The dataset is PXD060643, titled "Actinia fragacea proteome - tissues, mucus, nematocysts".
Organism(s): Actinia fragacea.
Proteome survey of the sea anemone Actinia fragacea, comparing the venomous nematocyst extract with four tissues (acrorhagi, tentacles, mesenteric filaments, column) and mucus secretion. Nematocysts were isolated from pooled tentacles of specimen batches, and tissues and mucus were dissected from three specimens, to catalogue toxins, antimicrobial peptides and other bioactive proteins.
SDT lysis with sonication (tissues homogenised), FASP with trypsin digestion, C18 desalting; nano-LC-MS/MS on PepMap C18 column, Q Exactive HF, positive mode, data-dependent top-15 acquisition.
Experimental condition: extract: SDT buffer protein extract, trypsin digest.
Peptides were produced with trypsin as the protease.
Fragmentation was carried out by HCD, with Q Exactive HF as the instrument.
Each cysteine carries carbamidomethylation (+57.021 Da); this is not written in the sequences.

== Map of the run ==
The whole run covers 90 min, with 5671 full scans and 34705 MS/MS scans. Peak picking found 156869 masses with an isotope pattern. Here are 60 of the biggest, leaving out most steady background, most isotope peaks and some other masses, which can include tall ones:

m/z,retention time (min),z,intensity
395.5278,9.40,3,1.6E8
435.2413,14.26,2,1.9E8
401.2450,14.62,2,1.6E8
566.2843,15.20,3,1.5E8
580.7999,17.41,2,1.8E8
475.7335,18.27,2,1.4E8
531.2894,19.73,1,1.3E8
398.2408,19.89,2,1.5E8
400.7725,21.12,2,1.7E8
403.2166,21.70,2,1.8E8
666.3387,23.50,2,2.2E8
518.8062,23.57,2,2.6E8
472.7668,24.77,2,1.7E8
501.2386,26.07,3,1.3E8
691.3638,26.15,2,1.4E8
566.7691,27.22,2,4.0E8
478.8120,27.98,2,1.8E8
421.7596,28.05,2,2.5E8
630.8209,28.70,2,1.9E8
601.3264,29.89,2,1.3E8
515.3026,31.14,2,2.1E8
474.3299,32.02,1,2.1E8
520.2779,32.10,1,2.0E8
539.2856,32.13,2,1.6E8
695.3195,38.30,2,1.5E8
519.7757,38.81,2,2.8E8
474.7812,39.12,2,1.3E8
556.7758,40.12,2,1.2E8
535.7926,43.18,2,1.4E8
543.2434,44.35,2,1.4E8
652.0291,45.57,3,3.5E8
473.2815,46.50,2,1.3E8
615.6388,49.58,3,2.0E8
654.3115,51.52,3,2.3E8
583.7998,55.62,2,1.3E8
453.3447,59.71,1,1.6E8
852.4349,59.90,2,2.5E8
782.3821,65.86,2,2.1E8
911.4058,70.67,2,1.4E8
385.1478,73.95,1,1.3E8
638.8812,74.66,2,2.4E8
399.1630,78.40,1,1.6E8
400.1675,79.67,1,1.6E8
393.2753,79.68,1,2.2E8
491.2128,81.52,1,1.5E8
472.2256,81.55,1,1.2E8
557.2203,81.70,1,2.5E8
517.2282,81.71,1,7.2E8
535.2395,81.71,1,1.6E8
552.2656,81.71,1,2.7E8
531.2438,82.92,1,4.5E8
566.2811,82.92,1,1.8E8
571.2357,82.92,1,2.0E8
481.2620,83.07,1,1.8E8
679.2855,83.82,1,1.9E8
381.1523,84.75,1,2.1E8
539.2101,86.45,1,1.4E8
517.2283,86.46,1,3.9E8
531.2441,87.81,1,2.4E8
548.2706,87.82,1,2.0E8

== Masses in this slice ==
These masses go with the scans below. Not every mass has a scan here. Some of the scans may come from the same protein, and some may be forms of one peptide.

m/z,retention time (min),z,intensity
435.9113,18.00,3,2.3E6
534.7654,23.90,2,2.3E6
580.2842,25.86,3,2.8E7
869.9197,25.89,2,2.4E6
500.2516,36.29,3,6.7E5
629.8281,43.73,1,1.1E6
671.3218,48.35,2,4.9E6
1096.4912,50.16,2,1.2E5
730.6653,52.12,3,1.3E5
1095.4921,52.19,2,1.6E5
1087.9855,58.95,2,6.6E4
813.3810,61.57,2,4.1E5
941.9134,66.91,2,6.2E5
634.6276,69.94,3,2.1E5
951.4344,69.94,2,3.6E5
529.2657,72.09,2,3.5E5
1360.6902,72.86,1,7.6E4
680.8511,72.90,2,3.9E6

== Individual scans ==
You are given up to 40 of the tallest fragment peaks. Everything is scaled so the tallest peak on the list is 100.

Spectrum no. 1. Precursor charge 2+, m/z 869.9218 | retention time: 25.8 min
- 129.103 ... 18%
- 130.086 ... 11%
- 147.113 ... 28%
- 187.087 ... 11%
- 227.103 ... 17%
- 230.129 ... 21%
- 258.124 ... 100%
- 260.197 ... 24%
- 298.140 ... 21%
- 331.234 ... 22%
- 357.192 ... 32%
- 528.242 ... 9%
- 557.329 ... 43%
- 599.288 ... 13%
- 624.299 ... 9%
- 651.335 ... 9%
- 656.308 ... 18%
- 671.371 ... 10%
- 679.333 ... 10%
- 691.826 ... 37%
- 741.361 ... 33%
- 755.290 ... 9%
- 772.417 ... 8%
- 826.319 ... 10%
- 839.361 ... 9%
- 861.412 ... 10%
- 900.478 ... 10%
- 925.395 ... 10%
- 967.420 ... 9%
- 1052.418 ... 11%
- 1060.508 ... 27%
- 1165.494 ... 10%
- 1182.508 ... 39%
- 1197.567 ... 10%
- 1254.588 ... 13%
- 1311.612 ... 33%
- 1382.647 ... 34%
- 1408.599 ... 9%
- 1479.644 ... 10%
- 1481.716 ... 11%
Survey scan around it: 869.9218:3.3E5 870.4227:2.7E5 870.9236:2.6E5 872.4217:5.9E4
Match: AWVAGGHCQTNPEALK [firm]
From: Metalloendopeptidase (LOC116301183, A0A6P8IH27, Actinia tenebrosa)
What each peak is:
- 129.103 ... 18% y1-H2O
- 130.086 ... 11% y1-NH3
- 147.113 ... 28% y1
- 187.087 ... 11% unassigned
- 227.103 ... 17% int. PE
- 230.129 ... 21% a2
- 258.124 ... 100% b2
- 260.197 ... 24% y2
- 298.140 ... 21% int. PEA
- 331.234 ... 22% y3
- 357.192 ... 32% b3
- 528.242 ... 9% unassigned
- 557.329 ... 43% y5
- 599.288 ... 13% y10^2
- 624.299 ... 9% unassigned
- 651.335 ... 9% a7
- 656.308 ... 18% y12^2
- 671.371 ... 10% y6
- 679.333 ... 10% b7
- 691.826 ... 37% y13^2
- 741.361 ... 33% y14^2
- 755.290 ... 9% unassigned
- 772.417 ... 8% y7
- 826.319 ... 10% unassigned
- 839.361 ... 9% b8
- 861.412 ... 10% precursor-NH3^2
- 900.478 ... 10% y8
- 925.395 ... 10% unassigned
- 967.420 ... 9% b9
- 1052.418 ... 11% unassigned
- 1060.508 ... 27% y9
- 1165.494 ... 10% b11-NH3
- 1182.508 ... 39% b11
- 1197.567 ... 10% y10
- 1254.588 ... 13% y11
- 1311.612 ... 33% y12
- 1382.647 ... 34% y13
- 1408.599 ... 9% b13
- 1479.644 ... 10% b14
- 1481.716 ... 11% y14

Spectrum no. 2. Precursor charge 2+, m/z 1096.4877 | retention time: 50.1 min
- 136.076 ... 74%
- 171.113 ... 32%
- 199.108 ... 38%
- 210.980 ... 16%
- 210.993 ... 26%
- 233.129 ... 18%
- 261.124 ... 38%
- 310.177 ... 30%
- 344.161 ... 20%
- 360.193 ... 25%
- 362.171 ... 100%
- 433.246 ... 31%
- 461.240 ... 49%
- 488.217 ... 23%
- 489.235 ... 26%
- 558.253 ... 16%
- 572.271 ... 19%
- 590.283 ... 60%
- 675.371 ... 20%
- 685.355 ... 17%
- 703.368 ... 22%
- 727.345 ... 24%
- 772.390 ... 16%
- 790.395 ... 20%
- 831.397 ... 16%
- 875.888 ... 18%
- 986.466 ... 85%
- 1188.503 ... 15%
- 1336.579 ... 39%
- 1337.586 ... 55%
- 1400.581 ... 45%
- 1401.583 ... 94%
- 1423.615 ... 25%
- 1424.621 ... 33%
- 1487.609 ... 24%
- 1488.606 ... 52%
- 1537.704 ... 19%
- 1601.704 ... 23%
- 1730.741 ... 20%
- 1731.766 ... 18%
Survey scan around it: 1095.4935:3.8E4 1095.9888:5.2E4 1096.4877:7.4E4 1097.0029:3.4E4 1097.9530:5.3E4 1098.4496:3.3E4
Match: TPYVELSPDDAM(ox)Q(deam)TNAMYK selected as M+1 [tentative]; or TPYVELSPDDAM(ox)QTNAMYK selected as M+2 [speculative]
From: Metalloendopeptidase (LOC116301183, A0A6P8IH27, Actinia tenebrosa)
What each peak is (first sequence):
- 136.076 ... 74% immonium Y
- 171.113 ... 32% a2
- 199.108 ... 38% b2
- 210.980 ... 16% unassigned
- 210.993 ... 26% unassigned
- 233.129 ... 18% int. PY-CO
- 261.124 ... 38% int. PY
- 310.177 ... 30% y2
- 344.161 ... 20% b3-H2O
- 360.193 ... 25% int. PYV
- 362.171 ... 100% b3
- 433.246 ... 31% a4
- 461.240 ... 49% b4
- 488.217 ... 23% unassigned
- 489.235 ... 26% int. PYVE
- 558.253 ... 16% unassigned
- 572.271 ... 19% b5-H2O
- 590.283 ... 60% b5
- 675.371 ... 20% a6
- 685.355 ... 17% b6-H2O
- 703.368 ... 22% b6
- 727.345 ... 24% y6
- 772.390 ... 16% b7-H2O
- 790.395 ... 20% b7
- 831.397 ... 16% unassigned
- 875.888 ... 18% unassigned
- 986.466 ... 85% unassigned
- 1188.503 ... 15% unassigned
- 1336.579 ... 39% unassigned
- 1337.586 ... 55% unassigned
- 1400.581 ... 45% unassigned
- 1401.583 ... 94% y12
- 1423.615 ... 25% unassigned
- 1424.621 ... 33% unassigned
- 1487.609 ... 24% unassigned
- 1488.606 ... 52% y13
- 1537.704 ... 19% unassigned
- 1601.704 ... 23% y14
- 1730.741 ... 20% y15
- 1731.766 ... 18% unassigned

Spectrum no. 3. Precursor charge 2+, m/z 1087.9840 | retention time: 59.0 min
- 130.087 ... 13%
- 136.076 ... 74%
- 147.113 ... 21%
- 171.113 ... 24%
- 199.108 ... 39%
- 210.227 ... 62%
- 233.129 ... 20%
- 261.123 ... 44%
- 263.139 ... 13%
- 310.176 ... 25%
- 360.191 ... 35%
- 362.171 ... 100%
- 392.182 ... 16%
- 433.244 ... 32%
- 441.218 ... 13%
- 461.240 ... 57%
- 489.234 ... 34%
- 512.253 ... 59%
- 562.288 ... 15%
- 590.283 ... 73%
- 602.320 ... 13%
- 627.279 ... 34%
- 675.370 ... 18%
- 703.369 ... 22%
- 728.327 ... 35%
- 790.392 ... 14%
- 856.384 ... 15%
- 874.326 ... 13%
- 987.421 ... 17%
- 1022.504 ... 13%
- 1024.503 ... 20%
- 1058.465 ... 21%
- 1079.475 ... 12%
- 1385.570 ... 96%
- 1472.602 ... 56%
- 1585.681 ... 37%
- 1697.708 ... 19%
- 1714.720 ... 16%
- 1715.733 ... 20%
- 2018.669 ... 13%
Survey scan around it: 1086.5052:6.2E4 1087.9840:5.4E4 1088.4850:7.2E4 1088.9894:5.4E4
Match: TPYVELSPDDAMQTN(deam)AMYK [firm]
From: Metalloendopeptidase (LOC116301183, A0A6P8IH27, Actinia tenebrosa)
What each peak is:
- 130.087 ... 13% y1-NH3
- 136.076 ... 74% immonium Y
- 147.113 ... 21% y1
- 171.113 ... 24% a2
- 199.108 ... 39% b2
- 210.227 ... 62% unassigned
- 233.129 ... 20% int. PY-CO
- 261.123 ... 44% int. PY
- 263.139 ... 13% int. YV
- 310.176 ... 25% y2
- 360.191 ... 35% int. PYV
- 362.171 ... 100% b3
- 392.182 ... 16% int. YVE
- 433.244 ... 32% a4
- 441.218 ... 13% y3
- 461.240 ... 57% b4
- 489.234 ... 34% int. PYVE
- 512.253 ... 59% y4
- 562.288 ... 15% a5
- 590.283 ... 73% b5
- 602.320 ... 13% int. PYVEL
- 627.279 ... 34% y5
- 675.370 ... 18% a6
- 703.369 ... 22% b6
- 728.327 ... 35% y6
- 790.392 ... 14% b7
- 856.384 ... 15% y7
- 874.326 ... 13% unassigned
- 987.421 ... 17% y8
- 1022.504 ... 13% unassigned
- 1024.503 ... 20% unassigned
- 1058.465 ... 21% y9
- 1079.475 ... 12% precursor-NH3^2
- 1385.570 ... 96% y12
- 1472.602 ... 56% y13
- 1585.681 ... 37% y14
- 1697.708 ... 19% y15-NH3
- 1714.720 ... 16% y15
- 1715.733 ... 20% y15 M+1
- 2018.669 ... 13% unassigned

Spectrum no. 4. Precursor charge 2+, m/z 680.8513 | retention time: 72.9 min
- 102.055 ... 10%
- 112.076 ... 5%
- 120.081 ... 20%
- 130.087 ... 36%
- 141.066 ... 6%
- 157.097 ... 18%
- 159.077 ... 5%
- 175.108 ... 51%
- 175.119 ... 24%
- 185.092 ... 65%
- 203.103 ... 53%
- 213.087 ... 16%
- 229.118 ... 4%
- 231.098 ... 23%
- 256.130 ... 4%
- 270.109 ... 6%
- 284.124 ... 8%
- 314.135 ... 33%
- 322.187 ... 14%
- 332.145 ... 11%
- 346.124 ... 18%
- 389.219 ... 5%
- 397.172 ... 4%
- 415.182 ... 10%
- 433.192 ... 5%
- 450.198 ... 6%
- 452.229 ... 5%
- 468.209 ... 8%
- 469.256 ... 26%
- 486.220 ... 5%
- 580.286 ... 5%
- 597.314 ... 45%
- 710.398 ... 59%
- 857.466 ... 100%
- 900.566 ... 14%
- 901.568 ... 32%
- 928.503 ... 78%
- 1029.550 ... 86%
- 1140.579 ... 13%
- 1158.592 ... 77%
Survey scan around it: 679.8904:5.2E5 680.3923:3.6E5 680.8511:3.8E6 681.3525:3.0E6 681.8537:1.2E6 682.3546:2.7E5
Match: TTETAFLQFFR [firm]
From: Metalloendopeptidase (LOC116301183, A0A6P8IH27, Actinia tenebrosa)
What each peak is:
- 102.055 ... 10% immonium E
- 112.076 ... 5% unassigned
- 120.081 ... 20% immonium F
- 130.087 ... 36% unassigned
- 141.066 ... 6% unassigned
- 157.097 ... 18% unassigned
- 159.077 ... 5% unassigned
- 175.108 ... 51% a2
- 175.119 ... 24% y1
- 185.092 ... 65% b2-H2O
- 203.103 ... 53% b2
- 213.087 ... 16% int. TE-H2O
- 229.118 ... 4% unassigned
- 231.098 ... 23% int. TE
- 256.130 ... 4% unassigned
- 270.109 ... 6% unassigned
- 284.124 ... 8% unassigned
- 314.135 ... 33% b3-H2O
- 322.187 ... 14% y2
- 332.145 ... 11% b3
- 346.124 ... 18% unassigned
- 389.219 ... 5% int. FLQ
- 397.172 ... 4% unassigned
- 415.182 ... 10% b4-H2O
- 433.192 ... 5% b4
- 450.198 ... 6% unassigned
- 452.229 ... 5% y3-NH3
- 468.209 ... 8% unassigned
- 469.256 ... 26% y3
- 486.220 ... 5% b5-H2O
- 580.286 ... 5% y4-NH3
- 597.314 ... 45% y4
- 710.398 ... 59% y5
- 857.466 ... 100% y6
- 900.566 ... 14% unassigned
- 901.568 ... 32% unassigned
- 928.503 ... 78% y7
- 1029.550 ... 86% y8
- 1140.579 ... 13% y9-H2O
- 1158.592 ... 77% y9

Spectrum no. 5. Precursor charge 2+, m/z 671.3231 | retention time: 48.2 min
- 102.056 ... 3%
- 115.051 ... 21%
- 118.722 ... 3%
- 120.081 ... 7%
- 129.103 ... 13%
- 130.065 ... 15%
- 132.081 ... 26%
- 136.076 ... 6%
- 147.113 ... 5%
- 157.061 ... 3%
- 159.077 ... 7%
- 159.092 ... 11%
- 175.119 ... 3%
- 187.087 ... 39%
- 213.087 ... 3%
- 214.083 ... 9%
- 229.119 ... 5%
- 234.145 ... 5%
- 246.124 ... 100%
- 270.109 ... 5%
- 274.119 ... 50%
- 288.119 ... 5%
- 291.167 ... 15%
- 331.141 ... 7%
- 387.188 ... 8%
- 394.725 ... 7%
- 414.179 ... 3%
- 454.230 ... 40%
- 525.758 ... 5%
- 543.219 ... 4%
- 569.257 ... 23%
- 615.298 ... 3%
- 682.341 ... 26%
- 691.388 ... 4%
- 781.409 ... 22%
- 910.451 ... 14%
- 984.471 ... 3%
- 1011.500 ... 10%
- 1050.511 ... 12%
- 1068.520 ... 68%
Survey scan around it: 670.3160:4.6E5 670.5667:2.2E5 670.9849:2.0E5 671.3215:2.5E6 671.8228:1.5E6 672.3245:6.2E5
Match: SWGTEVIDYGSK [firm]
From: Metalloendopeptidase (LOC116301183, A0A6P8IH27, Actinia tenebrosa)
What each peak is:
- 102.056 ... 3% immonium E
- 115.051 ... 21% unassigned
- 118.722 ... 3% unassigned
- 120.081 ... 7% unassigned
- 129.103 ... 13% y1-H2O
- 130.065 ... 15% unassigned
- 132.081 ... 26% unassigned
- 136.076 ... 6% immonium Y
- 147.113 ... 5% y1
- 157.061 ... 3% unassigned
- 159.077 ... 7% int. GT
- 159.092 ... 11% immonium W
- 175.119 ... 3% unassigned
- 187.087 ... 39% unassigned
- 213.087 ... 3% unassigned
- 214.083 ... 9% unassigned
- 229.119 ... 5% int. EV
- 234.145 ... 5% y2
- 246.124 ... 100% a2
- 270.109 ... 5% int. GTE-H2O
- 274.119 ... 50% b2
- 288.119 ... 5% int. GTE
- 291.167 ... 15% y3
- 331.141 ... 7% b3
- 387.188 ... 8% int. GTEV
- 394.725 ... 7% unassigned
- 414.179 ... 3% b4-H2O
- 454.230 ... 40% y4
- 525.758 ... 5% y10-H2O^2
- 543.219 ... 4% b5-H2O
- 569.257 ... 23% y5
- 615.298 ... 3% unassigned
- 682.341 ... 26% y6
- 691.388 ... 4% unassigned
- 781.409 ... 22% y7
- 910.451 ... 14% y8
- 984.471 ... 3% unassigned
- 1011.500 ... 10% y9
- 1050.511 ... 12% y10-H2O
- 1068.520 ... 68% y10

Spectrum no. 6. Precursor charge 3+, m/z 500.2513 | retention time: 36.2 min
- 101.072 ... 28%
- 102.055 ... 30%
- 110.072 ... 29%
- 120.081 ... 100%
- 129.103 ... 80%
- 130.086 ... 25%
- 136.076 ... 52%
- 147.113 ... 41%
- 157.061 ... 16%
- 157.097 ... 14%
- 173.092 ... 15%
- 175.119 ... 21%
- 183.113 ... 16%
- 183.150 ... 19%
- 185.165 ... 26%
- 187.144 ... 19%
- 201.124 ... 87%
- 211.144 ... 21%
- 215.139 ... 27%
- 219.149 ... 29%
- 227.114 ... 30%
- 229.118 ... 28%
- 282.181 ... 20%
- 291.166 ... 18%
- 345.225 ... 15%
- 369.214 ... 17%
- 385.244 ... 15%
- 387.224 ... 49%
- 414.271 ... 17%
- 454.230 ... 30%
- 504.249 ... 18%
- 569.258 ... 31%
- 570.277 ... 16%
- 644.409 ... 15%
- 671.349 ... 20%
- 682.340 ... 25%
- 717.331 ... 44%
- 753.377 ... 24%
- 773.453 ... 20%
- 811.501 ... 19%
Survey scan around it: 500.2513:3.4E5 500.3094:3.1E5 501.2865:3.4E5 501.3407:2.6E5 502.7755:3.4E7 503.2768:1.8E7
Match: RSWGTEVIDYGSK selected as M+1 [firm]
From: Metalloendopeptidase (LOC116301183, A0A6P8IH27, Actinia tenebrosa)
What each peak is:
- 101.072 ... 28% unassigned
- 102.055 ... 30% immonium E
- 110.072 ... 29% unassigned
- 120.081 ... 100% unassigned
- 129.103 ... 80% y1-H2O
- 130.086 ... 25% y1-NH3
- 136.076 ... 52% immonium Y
- 147.113 ... 41% y1
- 157.061 ... 16% unassigned
- 157.097 ... 14% unassigned
- 173.092 ... 15% unassigned
- 175.119 ... 21% unassigned
- 183.113 ... 16% unassigned
- 183.150 ... 19% unassigned
- 185.165 ... 26% unassigned
- 187.144 ... 19% unassigned
- 201.124 ... 87% unassigned
- 211.144 ... 21% unassigned
- 215.139 ... 27% unassigned
- 219.149 ... 29% unassigned
- 227.114 ... 30% b2-NH3
- 229.118 ... 28% unassigned
- 282.181 ... 20% unassigned
- 291.166 ... 18% y3
- 345.225 ... 15% unassigned
- 369.214 ... 17% unassigned
- 385.244 ... 15% unassigned
- 387.224 ... 49% unassigned
- 414.271 ... 17% unassigned
- 454.230 ... 30% y4
- 504.249 ... 18% unassigned
- 569.258 ... 31% y5
- 570.277 ... 16% b5-H2O
- 644.409 ... 15% unassigned
- 671.349 ... 20% unassigned
- 682.340 ... 25% y6
- 717.331 ... 44% b6
- 753.377 ... 24% unassigned
- 773.453 ... 20% unassigned
- 811.501 ... 19% unassigned

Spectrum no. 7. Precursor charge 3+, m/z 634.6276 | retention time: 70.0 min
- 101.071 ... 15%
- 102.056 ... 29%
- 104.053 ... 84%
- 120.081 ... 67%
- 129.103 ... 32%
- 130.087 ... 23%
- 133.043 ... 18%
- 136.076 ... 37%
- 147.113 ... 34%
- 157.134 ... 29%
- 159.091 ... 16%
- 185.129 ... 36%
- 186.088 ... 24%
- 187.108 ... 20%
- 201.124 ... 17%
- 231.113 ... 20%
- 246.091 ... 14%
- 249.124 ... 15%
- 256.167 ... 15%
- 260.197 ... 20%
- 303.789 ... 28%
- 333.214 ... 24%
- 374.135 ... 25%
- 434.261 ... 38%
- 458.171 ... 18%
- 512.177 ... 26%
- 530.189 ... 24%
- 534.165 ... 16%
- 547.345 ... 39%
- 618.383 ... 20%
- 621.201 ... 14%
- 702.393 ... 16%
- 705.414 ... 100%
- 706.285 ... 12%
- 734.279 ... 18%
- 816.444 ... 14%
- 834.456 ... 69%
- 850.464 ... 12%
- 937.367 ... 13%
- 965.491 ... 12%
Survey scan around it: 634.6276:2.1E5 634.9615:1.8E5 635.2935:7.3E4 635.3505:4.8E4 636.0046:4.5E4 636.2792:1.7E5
Match: EFDCSIANMESAITSVK [firm]
From: Metalloendopeptidase (LOC116301183, A0A6P8IH27, Actinia tenebrosa)
What each peak is:
- 101.071 ... 15% unassigned
- 102.056 ... 29% a1
- 104.053 ... 84% immonium M
- 120.081 ... 67% immonium F
- 129.103 ... 32% y1-H2O
- 130.087 ... 23% y1-NH3
- 133.043 ... 18% immonium C(cam)
- 136.076 ... 37% unassigned
- 147.113 ... 34% y1
- 157.134 ... 29% int. IA-CO
- 159.091 ... 16% unassigned
- 185.129 ... 36% int. IA
- 186.088 ... 24% int. AN
- 187.108 ... 20% int. SV
- 201.124 ... 17% int. SI
- 231.113 ... 20% unassigned
- 246.091 ... 14% int. NM
- 249.124 ... 15% a2
- 256.167 ... 15% unassigned
- 260.197 ... 20% unassigned
- 303.789 ... 28% unassigned
- 333.214 ... 24% y3
- 374.135 ... 25% b3-H2O
- 434.261 ... 38% y4
- 458.171 ... 18% unassigned
- 512.177 ... 26% unassigned
- 530.189 ... 24% unassigned
- 534.165 ... 16% b4-H2O
- 547.345 ... 39% y5
- 618.383 ... 20% y6
- 621.201 ... 14% b5-H2O
- 702.393 ... 16% unassigned
- 705.414 ... 100% y7
- 706.285 ... 12% unassigned
- 734.279 ... 18% b6-H2O
- 816.444 ... 14% y8-H2O
- 834.456 ... 69% y8
- 850.464 ... 12% unassigned
- 937.367 ... 13% b8
- 965.491 ... 12% y9

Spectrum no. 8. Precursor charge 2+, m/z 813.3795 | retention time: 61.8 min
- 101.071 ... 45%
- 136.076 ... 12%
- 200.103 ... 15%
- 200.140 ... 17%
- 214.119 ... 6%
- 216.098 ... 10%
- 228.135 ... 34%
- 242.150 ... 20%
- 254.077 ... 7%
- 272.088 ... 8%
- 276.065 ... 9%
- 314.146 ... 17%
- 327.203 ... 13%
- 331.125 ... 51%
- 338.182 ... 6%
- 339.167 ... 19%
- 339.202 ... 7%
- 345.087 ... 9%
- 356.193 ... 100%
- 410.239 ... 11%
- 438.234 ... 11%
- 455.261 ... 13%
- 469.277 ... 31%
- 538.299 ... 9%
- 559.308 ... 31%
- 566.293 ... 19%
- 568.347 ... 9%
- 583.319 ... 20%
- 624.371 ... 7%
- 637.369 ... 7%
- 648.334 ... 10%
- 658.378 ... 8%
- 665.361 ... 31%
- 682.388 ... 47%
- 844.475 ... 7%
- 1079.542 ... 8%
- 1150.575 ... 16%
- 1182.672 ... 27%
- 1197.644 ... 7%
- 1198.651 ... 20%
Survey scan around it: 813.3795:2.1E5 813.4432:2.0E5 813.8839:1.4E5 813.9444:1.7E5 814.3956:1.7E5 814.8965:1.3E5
Match: DCSIANMESAITSVK [tentative]
From: Metalloendopeptidase (LOC116301183, A0A6P8IH27, Actinia tenebrosa), if the peptide is right
What each peak is:
- 101.071 ... 45% unassigned
- 136.076 ... 12% unassigned
- 200.103 ... 15% unassigned
- 200.140 ... 17% unassigned
- 214.119 ... 6% unassigned
- 216.098 ... 10% unassigned
- 228.135 ... 34% unassigned
- 242.150 ... 20% unassigned
- 254.077 ... 7% unassigned
- 272.088 ... 8% unassigned
- 276.065 ... 9% b2
- 314.146 ... 17% unassigned
- 327.203 ... 13% unassigned
- 331.125 ... 51% unassigned
- 338.182 ... 6% unassigned
- 339.167 ... 19% unassigned
- 339.202 ... 7% unassigned
- 345.087 ... 9% b3-H2O
- 356.193 ... 100% unassigned
- 410.239 ... 11% unassigned
- 438.234 ... 11% unassigned
- 455.261 ... 13% unassigned
- 469.277 ... 31% unassigned
- 538.299 ... 9% unassigned
- 559.308 ... 31% unassigned
- 566.293 ... 19% unassigned
- 568.347 ... 9% unassigned
- 583.319 ... 20% unassigned
- 624.371 ... 7% unassigned
- 637.369 ... 7% unassigned
- 648.334 ... 10% unassigned
- 658.378 ... 8% unassigned
- 665.361 ... 31% unassigned
- 682.388 ... 47% unassigned
- 844.475 ... 7% unassigned
- 1079.542 ... 8% y10
- 1150.575 ... 16% y11
- 1182.672 ... 27% unassigned
- 1197.644 ... 7% unassigned
- 1198.651 ... 20% unassigned

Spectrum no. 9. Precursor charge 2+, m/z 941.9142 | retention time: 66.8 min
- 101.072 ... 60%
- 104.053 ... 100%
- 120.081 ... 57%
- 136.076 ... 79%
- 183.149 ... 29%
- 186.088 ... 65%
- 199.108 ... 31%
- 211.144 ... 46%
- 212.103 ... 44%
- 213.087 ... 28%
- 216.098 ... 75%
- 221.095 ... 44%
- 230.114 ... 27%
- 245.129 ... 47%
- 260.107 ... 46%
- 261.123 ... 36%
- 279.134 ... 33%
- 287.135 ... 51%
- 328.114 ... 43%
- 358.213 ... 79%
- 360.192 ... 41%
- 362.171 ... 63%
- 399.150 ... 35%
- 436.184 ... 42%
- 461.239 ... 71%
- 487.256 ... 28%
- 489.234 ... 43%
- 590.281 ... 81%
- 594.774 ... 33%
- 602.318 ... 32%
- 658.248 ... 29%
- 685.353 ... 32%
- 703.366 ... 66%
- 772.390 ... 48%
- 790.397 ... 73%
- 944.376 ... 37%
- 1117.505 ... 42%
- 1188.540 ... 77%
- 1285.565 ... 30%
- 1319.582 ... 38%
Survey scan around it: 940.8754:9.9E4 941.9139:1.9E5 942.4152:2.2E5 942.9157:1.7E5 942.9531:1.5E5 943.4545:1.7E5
Compared with scan 3, this peptide measures about 292.14 Da lighter. Recurring here: scan 3's b2, b3, b4, b5, b6 and b7. Shifted by that mass: scan 3's y6 to 436.184 (y4 here).
Match: TPYVELSPDDAMQTNAM [firm]
From: Metalloendopeptidase (LOC116301183, A0A6P8IH27, Actinia tenebrosa)
What each peak is:
- 101.072 ... 60% immonium Q
- 104.053 ... 100% immonium M
- 120.081 ... 57% unassigned
- 136.076 ... 79% immonium Y
- 183.149 ... 29% unassigned
- 186.088 ... 65% int. NA
- 199.108 ... 31% b2
- 211.144 ... 46% unassigned
- 212.103 ... 44% int. QT-H2O
- 213.087 ... 28% int. PD
- 216.098 ... 75% int. TN
- 221.095 ... 44% y2
- 230.114 ... 27% int. QT
- 245.129 ... 47% unassigned
- 260.107 ... 46% int. MQ
- 261.123 ... 36% int. PY
- 279.134 ... 33% unassigned
- 287.135 ... 51% int. TNA
- 328.114 ... 43% int. PDD
- 358.213 ... 79% unassigned
- 360.192 ... 41% int. PYV
- 362.171 ... 63% b3
- 399.150 ... 35% int. PDDA
- 436.184 ... 42% y4
- 461.239 ... 71% b4
- 487.256 ... 28% unassigned
- 489.234 ... 43% int. PYVE
- 590.281 ... 81% b5
- 594.774 ... 33% unassigned
- 602.318 ... 32% int. PYVEL
- 658.248 ... 29% int. PDDAMQ
- 685.353 ... 32% b6-H2O
- 703.366 ... 66% b6
- 772.390 ... 48% b7-H2O
- 790.397 ... 73% b7
- 944.376 ... 37% unassigned
- 1117.505 ... 42% b10
- 1188.540 ... 77% b11
- 1285.565 ... 30% unassigned
- 1319.582 ... 38% b12

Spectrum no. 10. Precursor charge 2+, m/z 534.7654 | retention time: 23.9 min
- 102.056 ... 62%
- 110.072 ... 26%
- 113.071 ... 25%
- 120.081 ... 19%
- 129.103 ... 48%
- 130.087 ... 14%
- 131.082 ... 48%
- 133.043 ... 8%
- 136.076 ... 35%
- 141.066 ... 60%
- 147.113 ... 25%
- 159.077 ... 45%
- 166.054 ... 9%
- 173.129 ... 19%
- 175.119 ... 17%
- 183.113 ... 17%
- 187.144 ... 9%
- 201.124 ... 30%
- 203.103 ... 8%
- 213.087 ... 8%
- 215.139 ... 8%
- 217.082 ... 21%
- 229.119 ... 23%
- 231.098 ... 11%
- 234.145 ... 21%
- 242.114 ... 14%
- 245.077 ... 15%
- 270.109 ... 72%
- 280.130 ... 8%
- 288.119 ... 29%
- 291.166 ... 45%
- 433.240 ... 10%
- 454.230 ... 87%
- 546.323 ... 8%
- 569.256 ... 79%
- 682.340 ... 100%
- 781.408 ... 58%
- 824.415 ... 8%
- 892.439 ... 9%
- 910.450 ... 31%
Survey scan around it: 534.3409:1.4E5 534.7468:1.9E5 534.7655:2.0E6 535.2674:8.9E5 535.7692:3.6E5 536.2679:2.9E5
Relative to scan 5, the neutral mass is about 273.12 Da lighter. Recurring here: scan 5's y1, y2, y3, y4, y5, y6, y7 and y8.
Match: GTEVIDYGSK [firm]
From: Metalloendopeptidase (LOC116301183, A0A6P8IH27, Actinia tenebrosa)
What each peak is:
- 102.056 ... 62% immonium E
- 110.072 ... 26% unassigned
- 113.071 ... 25% unassigned
- 120.081 ... 19% unassigned
- 129.103 ... 48% y1-H2O
- 130.087 ... 14% y1-NH3
- 131.082 ... 48% a2
- 133.043 ... 8% unassigned
- 136.076 ... 35% immonium Y
- 141.066 ... 60% b2-H2O
- 147.113 ... 25% y1
- 159.077 ... 45% b2
- 166.054 ... 9% unassigned
- 173.129 ... 19% unassigned
- 175.119 ... 17% unassigned
- 183.113 ... 17% unassigned
- 187.144 ... 9% unassigned
- 201.124 ... 30% int. EV-CO
- 203.103 ... 8% int. TE-CO
- 213.087 ... 8% int. TE-H2O
- 215.139 ... 8% unassigned
- 217.082 ... 21% unassigned
- 229.119 ... 23% int. EV
- 231.098 ... 11% int. TE
- 234.145 ... 21% y2
- 242.114 ... 14% unassigned
- 245.077 ... 15% unassigned
- 270.109 ... 72% b3-H2O
- 280.130 ... 8% unassigned
- 288.119 ... 29% b3
- 291.166 ... 45% y3
- 433.240 ... 10% unassigned
- 454.230 ... 87% y4
- 546.323 ... 8% unassigned
- 569.256 ... 79% y5
- 682.340 ... 100% y6
- 781.408 ... 58% y7
- 824.415 ... 8% unassigned
- 892.439 ... 9% y8-H2O
- 910.450 ... 31% y8

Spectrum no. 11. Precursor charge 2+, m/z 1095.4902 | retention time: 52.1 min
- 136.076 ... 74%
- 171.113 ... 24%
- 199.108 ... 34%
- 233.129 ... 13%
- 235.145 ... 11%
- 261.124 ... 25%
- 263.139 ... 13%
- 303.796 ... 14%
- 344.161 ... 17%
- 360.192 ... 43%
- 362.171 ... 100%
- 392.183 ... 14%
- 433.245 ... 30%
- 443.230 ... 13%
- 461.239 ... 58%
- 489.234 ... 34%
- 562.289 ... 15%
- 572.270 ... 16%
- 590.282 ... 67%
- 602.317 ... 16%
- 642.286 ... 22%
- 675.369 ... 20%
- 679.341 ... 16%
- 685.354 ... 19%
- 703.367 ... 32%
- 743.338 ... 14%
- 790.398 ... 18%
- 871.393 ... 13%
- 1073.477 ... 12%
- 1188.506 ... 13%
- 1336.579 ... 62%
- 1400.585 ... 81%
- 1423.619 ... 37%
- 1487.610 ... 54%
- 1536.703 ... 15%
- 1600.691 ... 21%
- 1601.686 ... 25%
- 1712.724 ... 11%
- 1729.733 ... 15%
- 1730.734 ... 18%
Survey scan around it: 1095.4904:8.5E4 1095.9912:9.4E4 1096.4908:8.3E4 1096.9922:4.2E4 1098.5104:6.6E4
Relative to scan 3, this peptide measures about 15.01 Da heavier. The peaks in common include scan 3's b2, b3, b4, b5, b6 and b7. Moved by the same mass: scan 3's y5 to 642.286, y6 to 743.338, y7 to 871.393, y9 to 1073.477, y12 to 1400.585.
Match: TPYVELSPDDAMQTNAM(ox)YK [firm]
From: Metalloendopeptidase (LOC116301183, A0A6P8IH27, Actinia tenebrosa)
What each peak is:
- 136.076 ... 74% immonium Y
- 171.113 ... 24% a2
- 199.108 ... 34% b2
- 233.129 ... 13% int. PY-CO
- 235.145 ... 11% int. YV-CO
- 261.124 ... 25% int. PY
- 263.139 ... 13% int. YV
- 303.796 ... 14% unassigned
- 344.161 ... 17% b3-H2O
- 360.192 ... 43% int. PYV
- 362.171 ... 100% b3
- 392.183 ... 14% int. YVE
- 433.245 ... 30% a4
- 443.230 ... 13% b4-H2O
- 461.239 ... 58% b4
- 489.234 ... 34% int. PYVE
- 562.289 ... 15% a5
- 572.270 ... 16% b5-H2O
- 590.282 ... 67% b5
- 602.317 ... 16% int. PYVEL
- 642.286 ... 22% y5
- 675.369 ... 20% a6
- 679.341 ... 16% y6-CH4SO
- 685.354 ... 19% b6-H2O
- 703.367 ... 32% b6
- 743.338 ... 14% y6
- 790.398 ... 18% b7
- 871.393 ... 13% y7
- 1073.477 ... 12% y9
- 1188.506 ... 13% y10
- 1336.579 ... 62% y12-CH4SO
- 1400.585 ... 81% y12
- 1423.619 ... 37% y13-CH4SO
- 1487.610 ... 54% y13
- 1536.703 ... 15% y14-CH4SO
- 1600.691 ... 21% y14
- 1601.686 ... 25% y14 M+1
- 1712.724 ... 11% y15-NH3
- 1729.733 ... 15% y15
- 1730.734 ... 18% y15 M+1

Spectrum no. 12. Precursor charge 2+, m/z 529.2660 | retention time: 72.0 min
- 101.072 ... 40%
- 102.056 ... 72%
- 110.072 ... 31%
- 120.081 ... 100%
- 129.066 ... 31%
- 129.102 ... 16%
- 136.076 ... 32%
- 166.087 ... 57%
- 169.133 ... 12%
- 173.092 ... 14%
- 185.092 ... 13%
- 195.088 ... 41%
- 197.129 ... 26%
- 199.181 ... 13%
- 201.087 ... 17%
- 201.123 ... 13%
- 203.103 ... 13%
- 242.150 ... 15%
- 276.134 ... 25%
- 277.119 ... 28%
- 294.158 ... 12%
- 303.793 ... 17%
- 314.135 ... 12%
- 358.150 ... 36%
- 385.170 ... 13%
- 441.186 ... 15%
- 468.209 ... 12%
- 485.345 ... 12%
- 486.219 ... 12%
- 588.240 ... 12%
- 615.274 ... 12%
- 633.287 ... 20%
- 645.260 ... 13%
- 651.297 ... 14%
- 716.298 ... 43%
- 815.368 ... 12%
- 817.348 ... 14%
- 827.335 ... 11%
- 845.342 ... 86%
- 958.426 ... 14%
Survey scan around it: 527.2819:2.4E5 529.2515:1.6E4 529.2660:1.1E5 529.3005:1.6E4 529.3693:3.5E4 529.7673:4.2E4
Match: TTETAFLQF [good]
From: Metalloendopeptidase (LOC116301183, A0A6P8IH27, Actinia tenebrosa)
What each peak is:
- 101.072 ... 40% immonium Q
- 102.056 ... 72% immonium E
- 110.072 ... 31% unassigned
- 120.081 ... 100% immonium F
- 129.066 ... 31% unassigned
- 129.102 ... 16% unassigned
- 136.076 ... 32% unassigned
- 166.087 ... 57% y1
- 169.133 ... 12% unassigned
- 173.092 ... 14% unassigned
- 185.092 ... 13% b2-H2O
- 195.088 ... 41% unassigned
- 197.129 ... 26% unassigned
- 199.181 ... 13% unassigned
- 201.087 ... 17% unassigned
- 201.123 ... 13% unassigned
- 203.103 ... 13% b2
- 242.150 ... 15% unassigned
- 276.134 ... 25% y2-H2O
- 277.119 ... 28% y2-NH3
- 294.158 ... 12% unassigned
- 303.793 ... 17% unassigned
- 314.135 ... 12% b3-H2O
- 358.150 ... 36% unassigned
- 385.170 ... 13% unassigned
- 441.186 ... 15% unassigned
- 468.209 ... 12% unassigned
- 485.345 ... 12% unassigned
- 486.219 ... 12% b5-H2O
- 588.240 ... 12% unassigned
- 615.274 ... 12% unassigned
- 633.287 ... 20% b6-H2O
- 645.260 ... 13% unassigned
- 651.297 ... 14% b6
- 716.298 ... 43% unassigned
- 815.368 ... 12% unassigned
- 817.348 ... 14% unassigned
- 827.335 ... 11% unassigned
- 845.342 ... 86% unassigned
- 958.426 ... 14% unassigned

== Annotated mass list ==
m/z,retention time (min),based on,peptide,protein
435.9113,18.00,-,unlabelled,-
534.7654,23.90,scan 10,GTEVIDYGSK,Metalloendopeptidase (A0A6P8IH27)
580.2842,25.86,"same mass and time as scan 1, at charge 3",AWVAGGHCQTNPEALK,Metalloendopeptidase (A0A6P8IH27)
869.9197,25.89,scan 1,AWVAGGHCQTNPEALK,Metalloendopeptidase (A0A6P8IH27)
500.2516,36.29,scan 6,RSWGTEVIDYGSK selected as M+1,Metalloendopeptidase (A0A6P8IH27)
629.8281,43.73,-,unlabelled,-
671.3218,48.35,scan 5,SWGTEVIDYGSK,Metalloendopeptidase (A0A6P8IH27)
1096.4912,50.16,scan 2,TPYVELSPDDAM(ox)Q(deam)TNAMYK selected as M+1 (uncertain),Metalloendopeptidase (A0A6P8IH27)
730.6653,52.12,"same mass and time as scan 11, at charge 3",TPYVELSPDDAMQTNAM(ox)YK,Metalloendopeptidase (A0A6P8IH27)
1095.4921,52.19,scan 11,TPYVELSPDDAMQTNAM(ox)YK,Metalloendopeptidase (A0A6P8IH27)
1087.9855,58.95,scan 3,TPYVELSPDDAMQTN(deam)AMYK,Metalloendopeptidase (A0A6P8IH27)
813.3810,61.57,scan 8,DCSIANMESAITSVK (uncertain),"Metalloendopeptidase (A0A6P8IH27), if the peptide is right"
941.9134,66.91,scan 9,TPYVELSPDDAMQTNAM,Metalloendopeptidase (A0A6P8IH27)
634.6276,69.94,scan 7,EFDCSIANMESAITSVK,Metalloendopeptidase (A0A6P8IH27)
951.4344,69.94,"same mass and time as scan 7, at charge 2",EFDCSIANMESAITSVK,Metalloendopeptidase (A0A6P8IH27)
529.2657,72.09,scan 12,TTETAFLQF,Metalloendopeptidase (A0A6P8IH27)
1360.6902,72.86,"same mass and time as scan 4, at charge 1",TTETAFLQFFR,Metalloendopeptidase (A0A6P8IH27)
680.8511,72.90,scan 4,TTETAFLQFFR,Metalloendopeptidase (A0A6P8IH27)

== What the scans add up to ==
- Scans 1, 2, 3, 4, 5, 6, 7, 9, 10, 11 and 12: 9 peptides of Metalloendopeptidase (LOC116301183, A0A6P8IH27, Actinia tenebrosa). These scans cover residues 88-104, 122-132, 203-215, 247-265 and 343-358 of its 637 residues. Scan 8 may belong here too.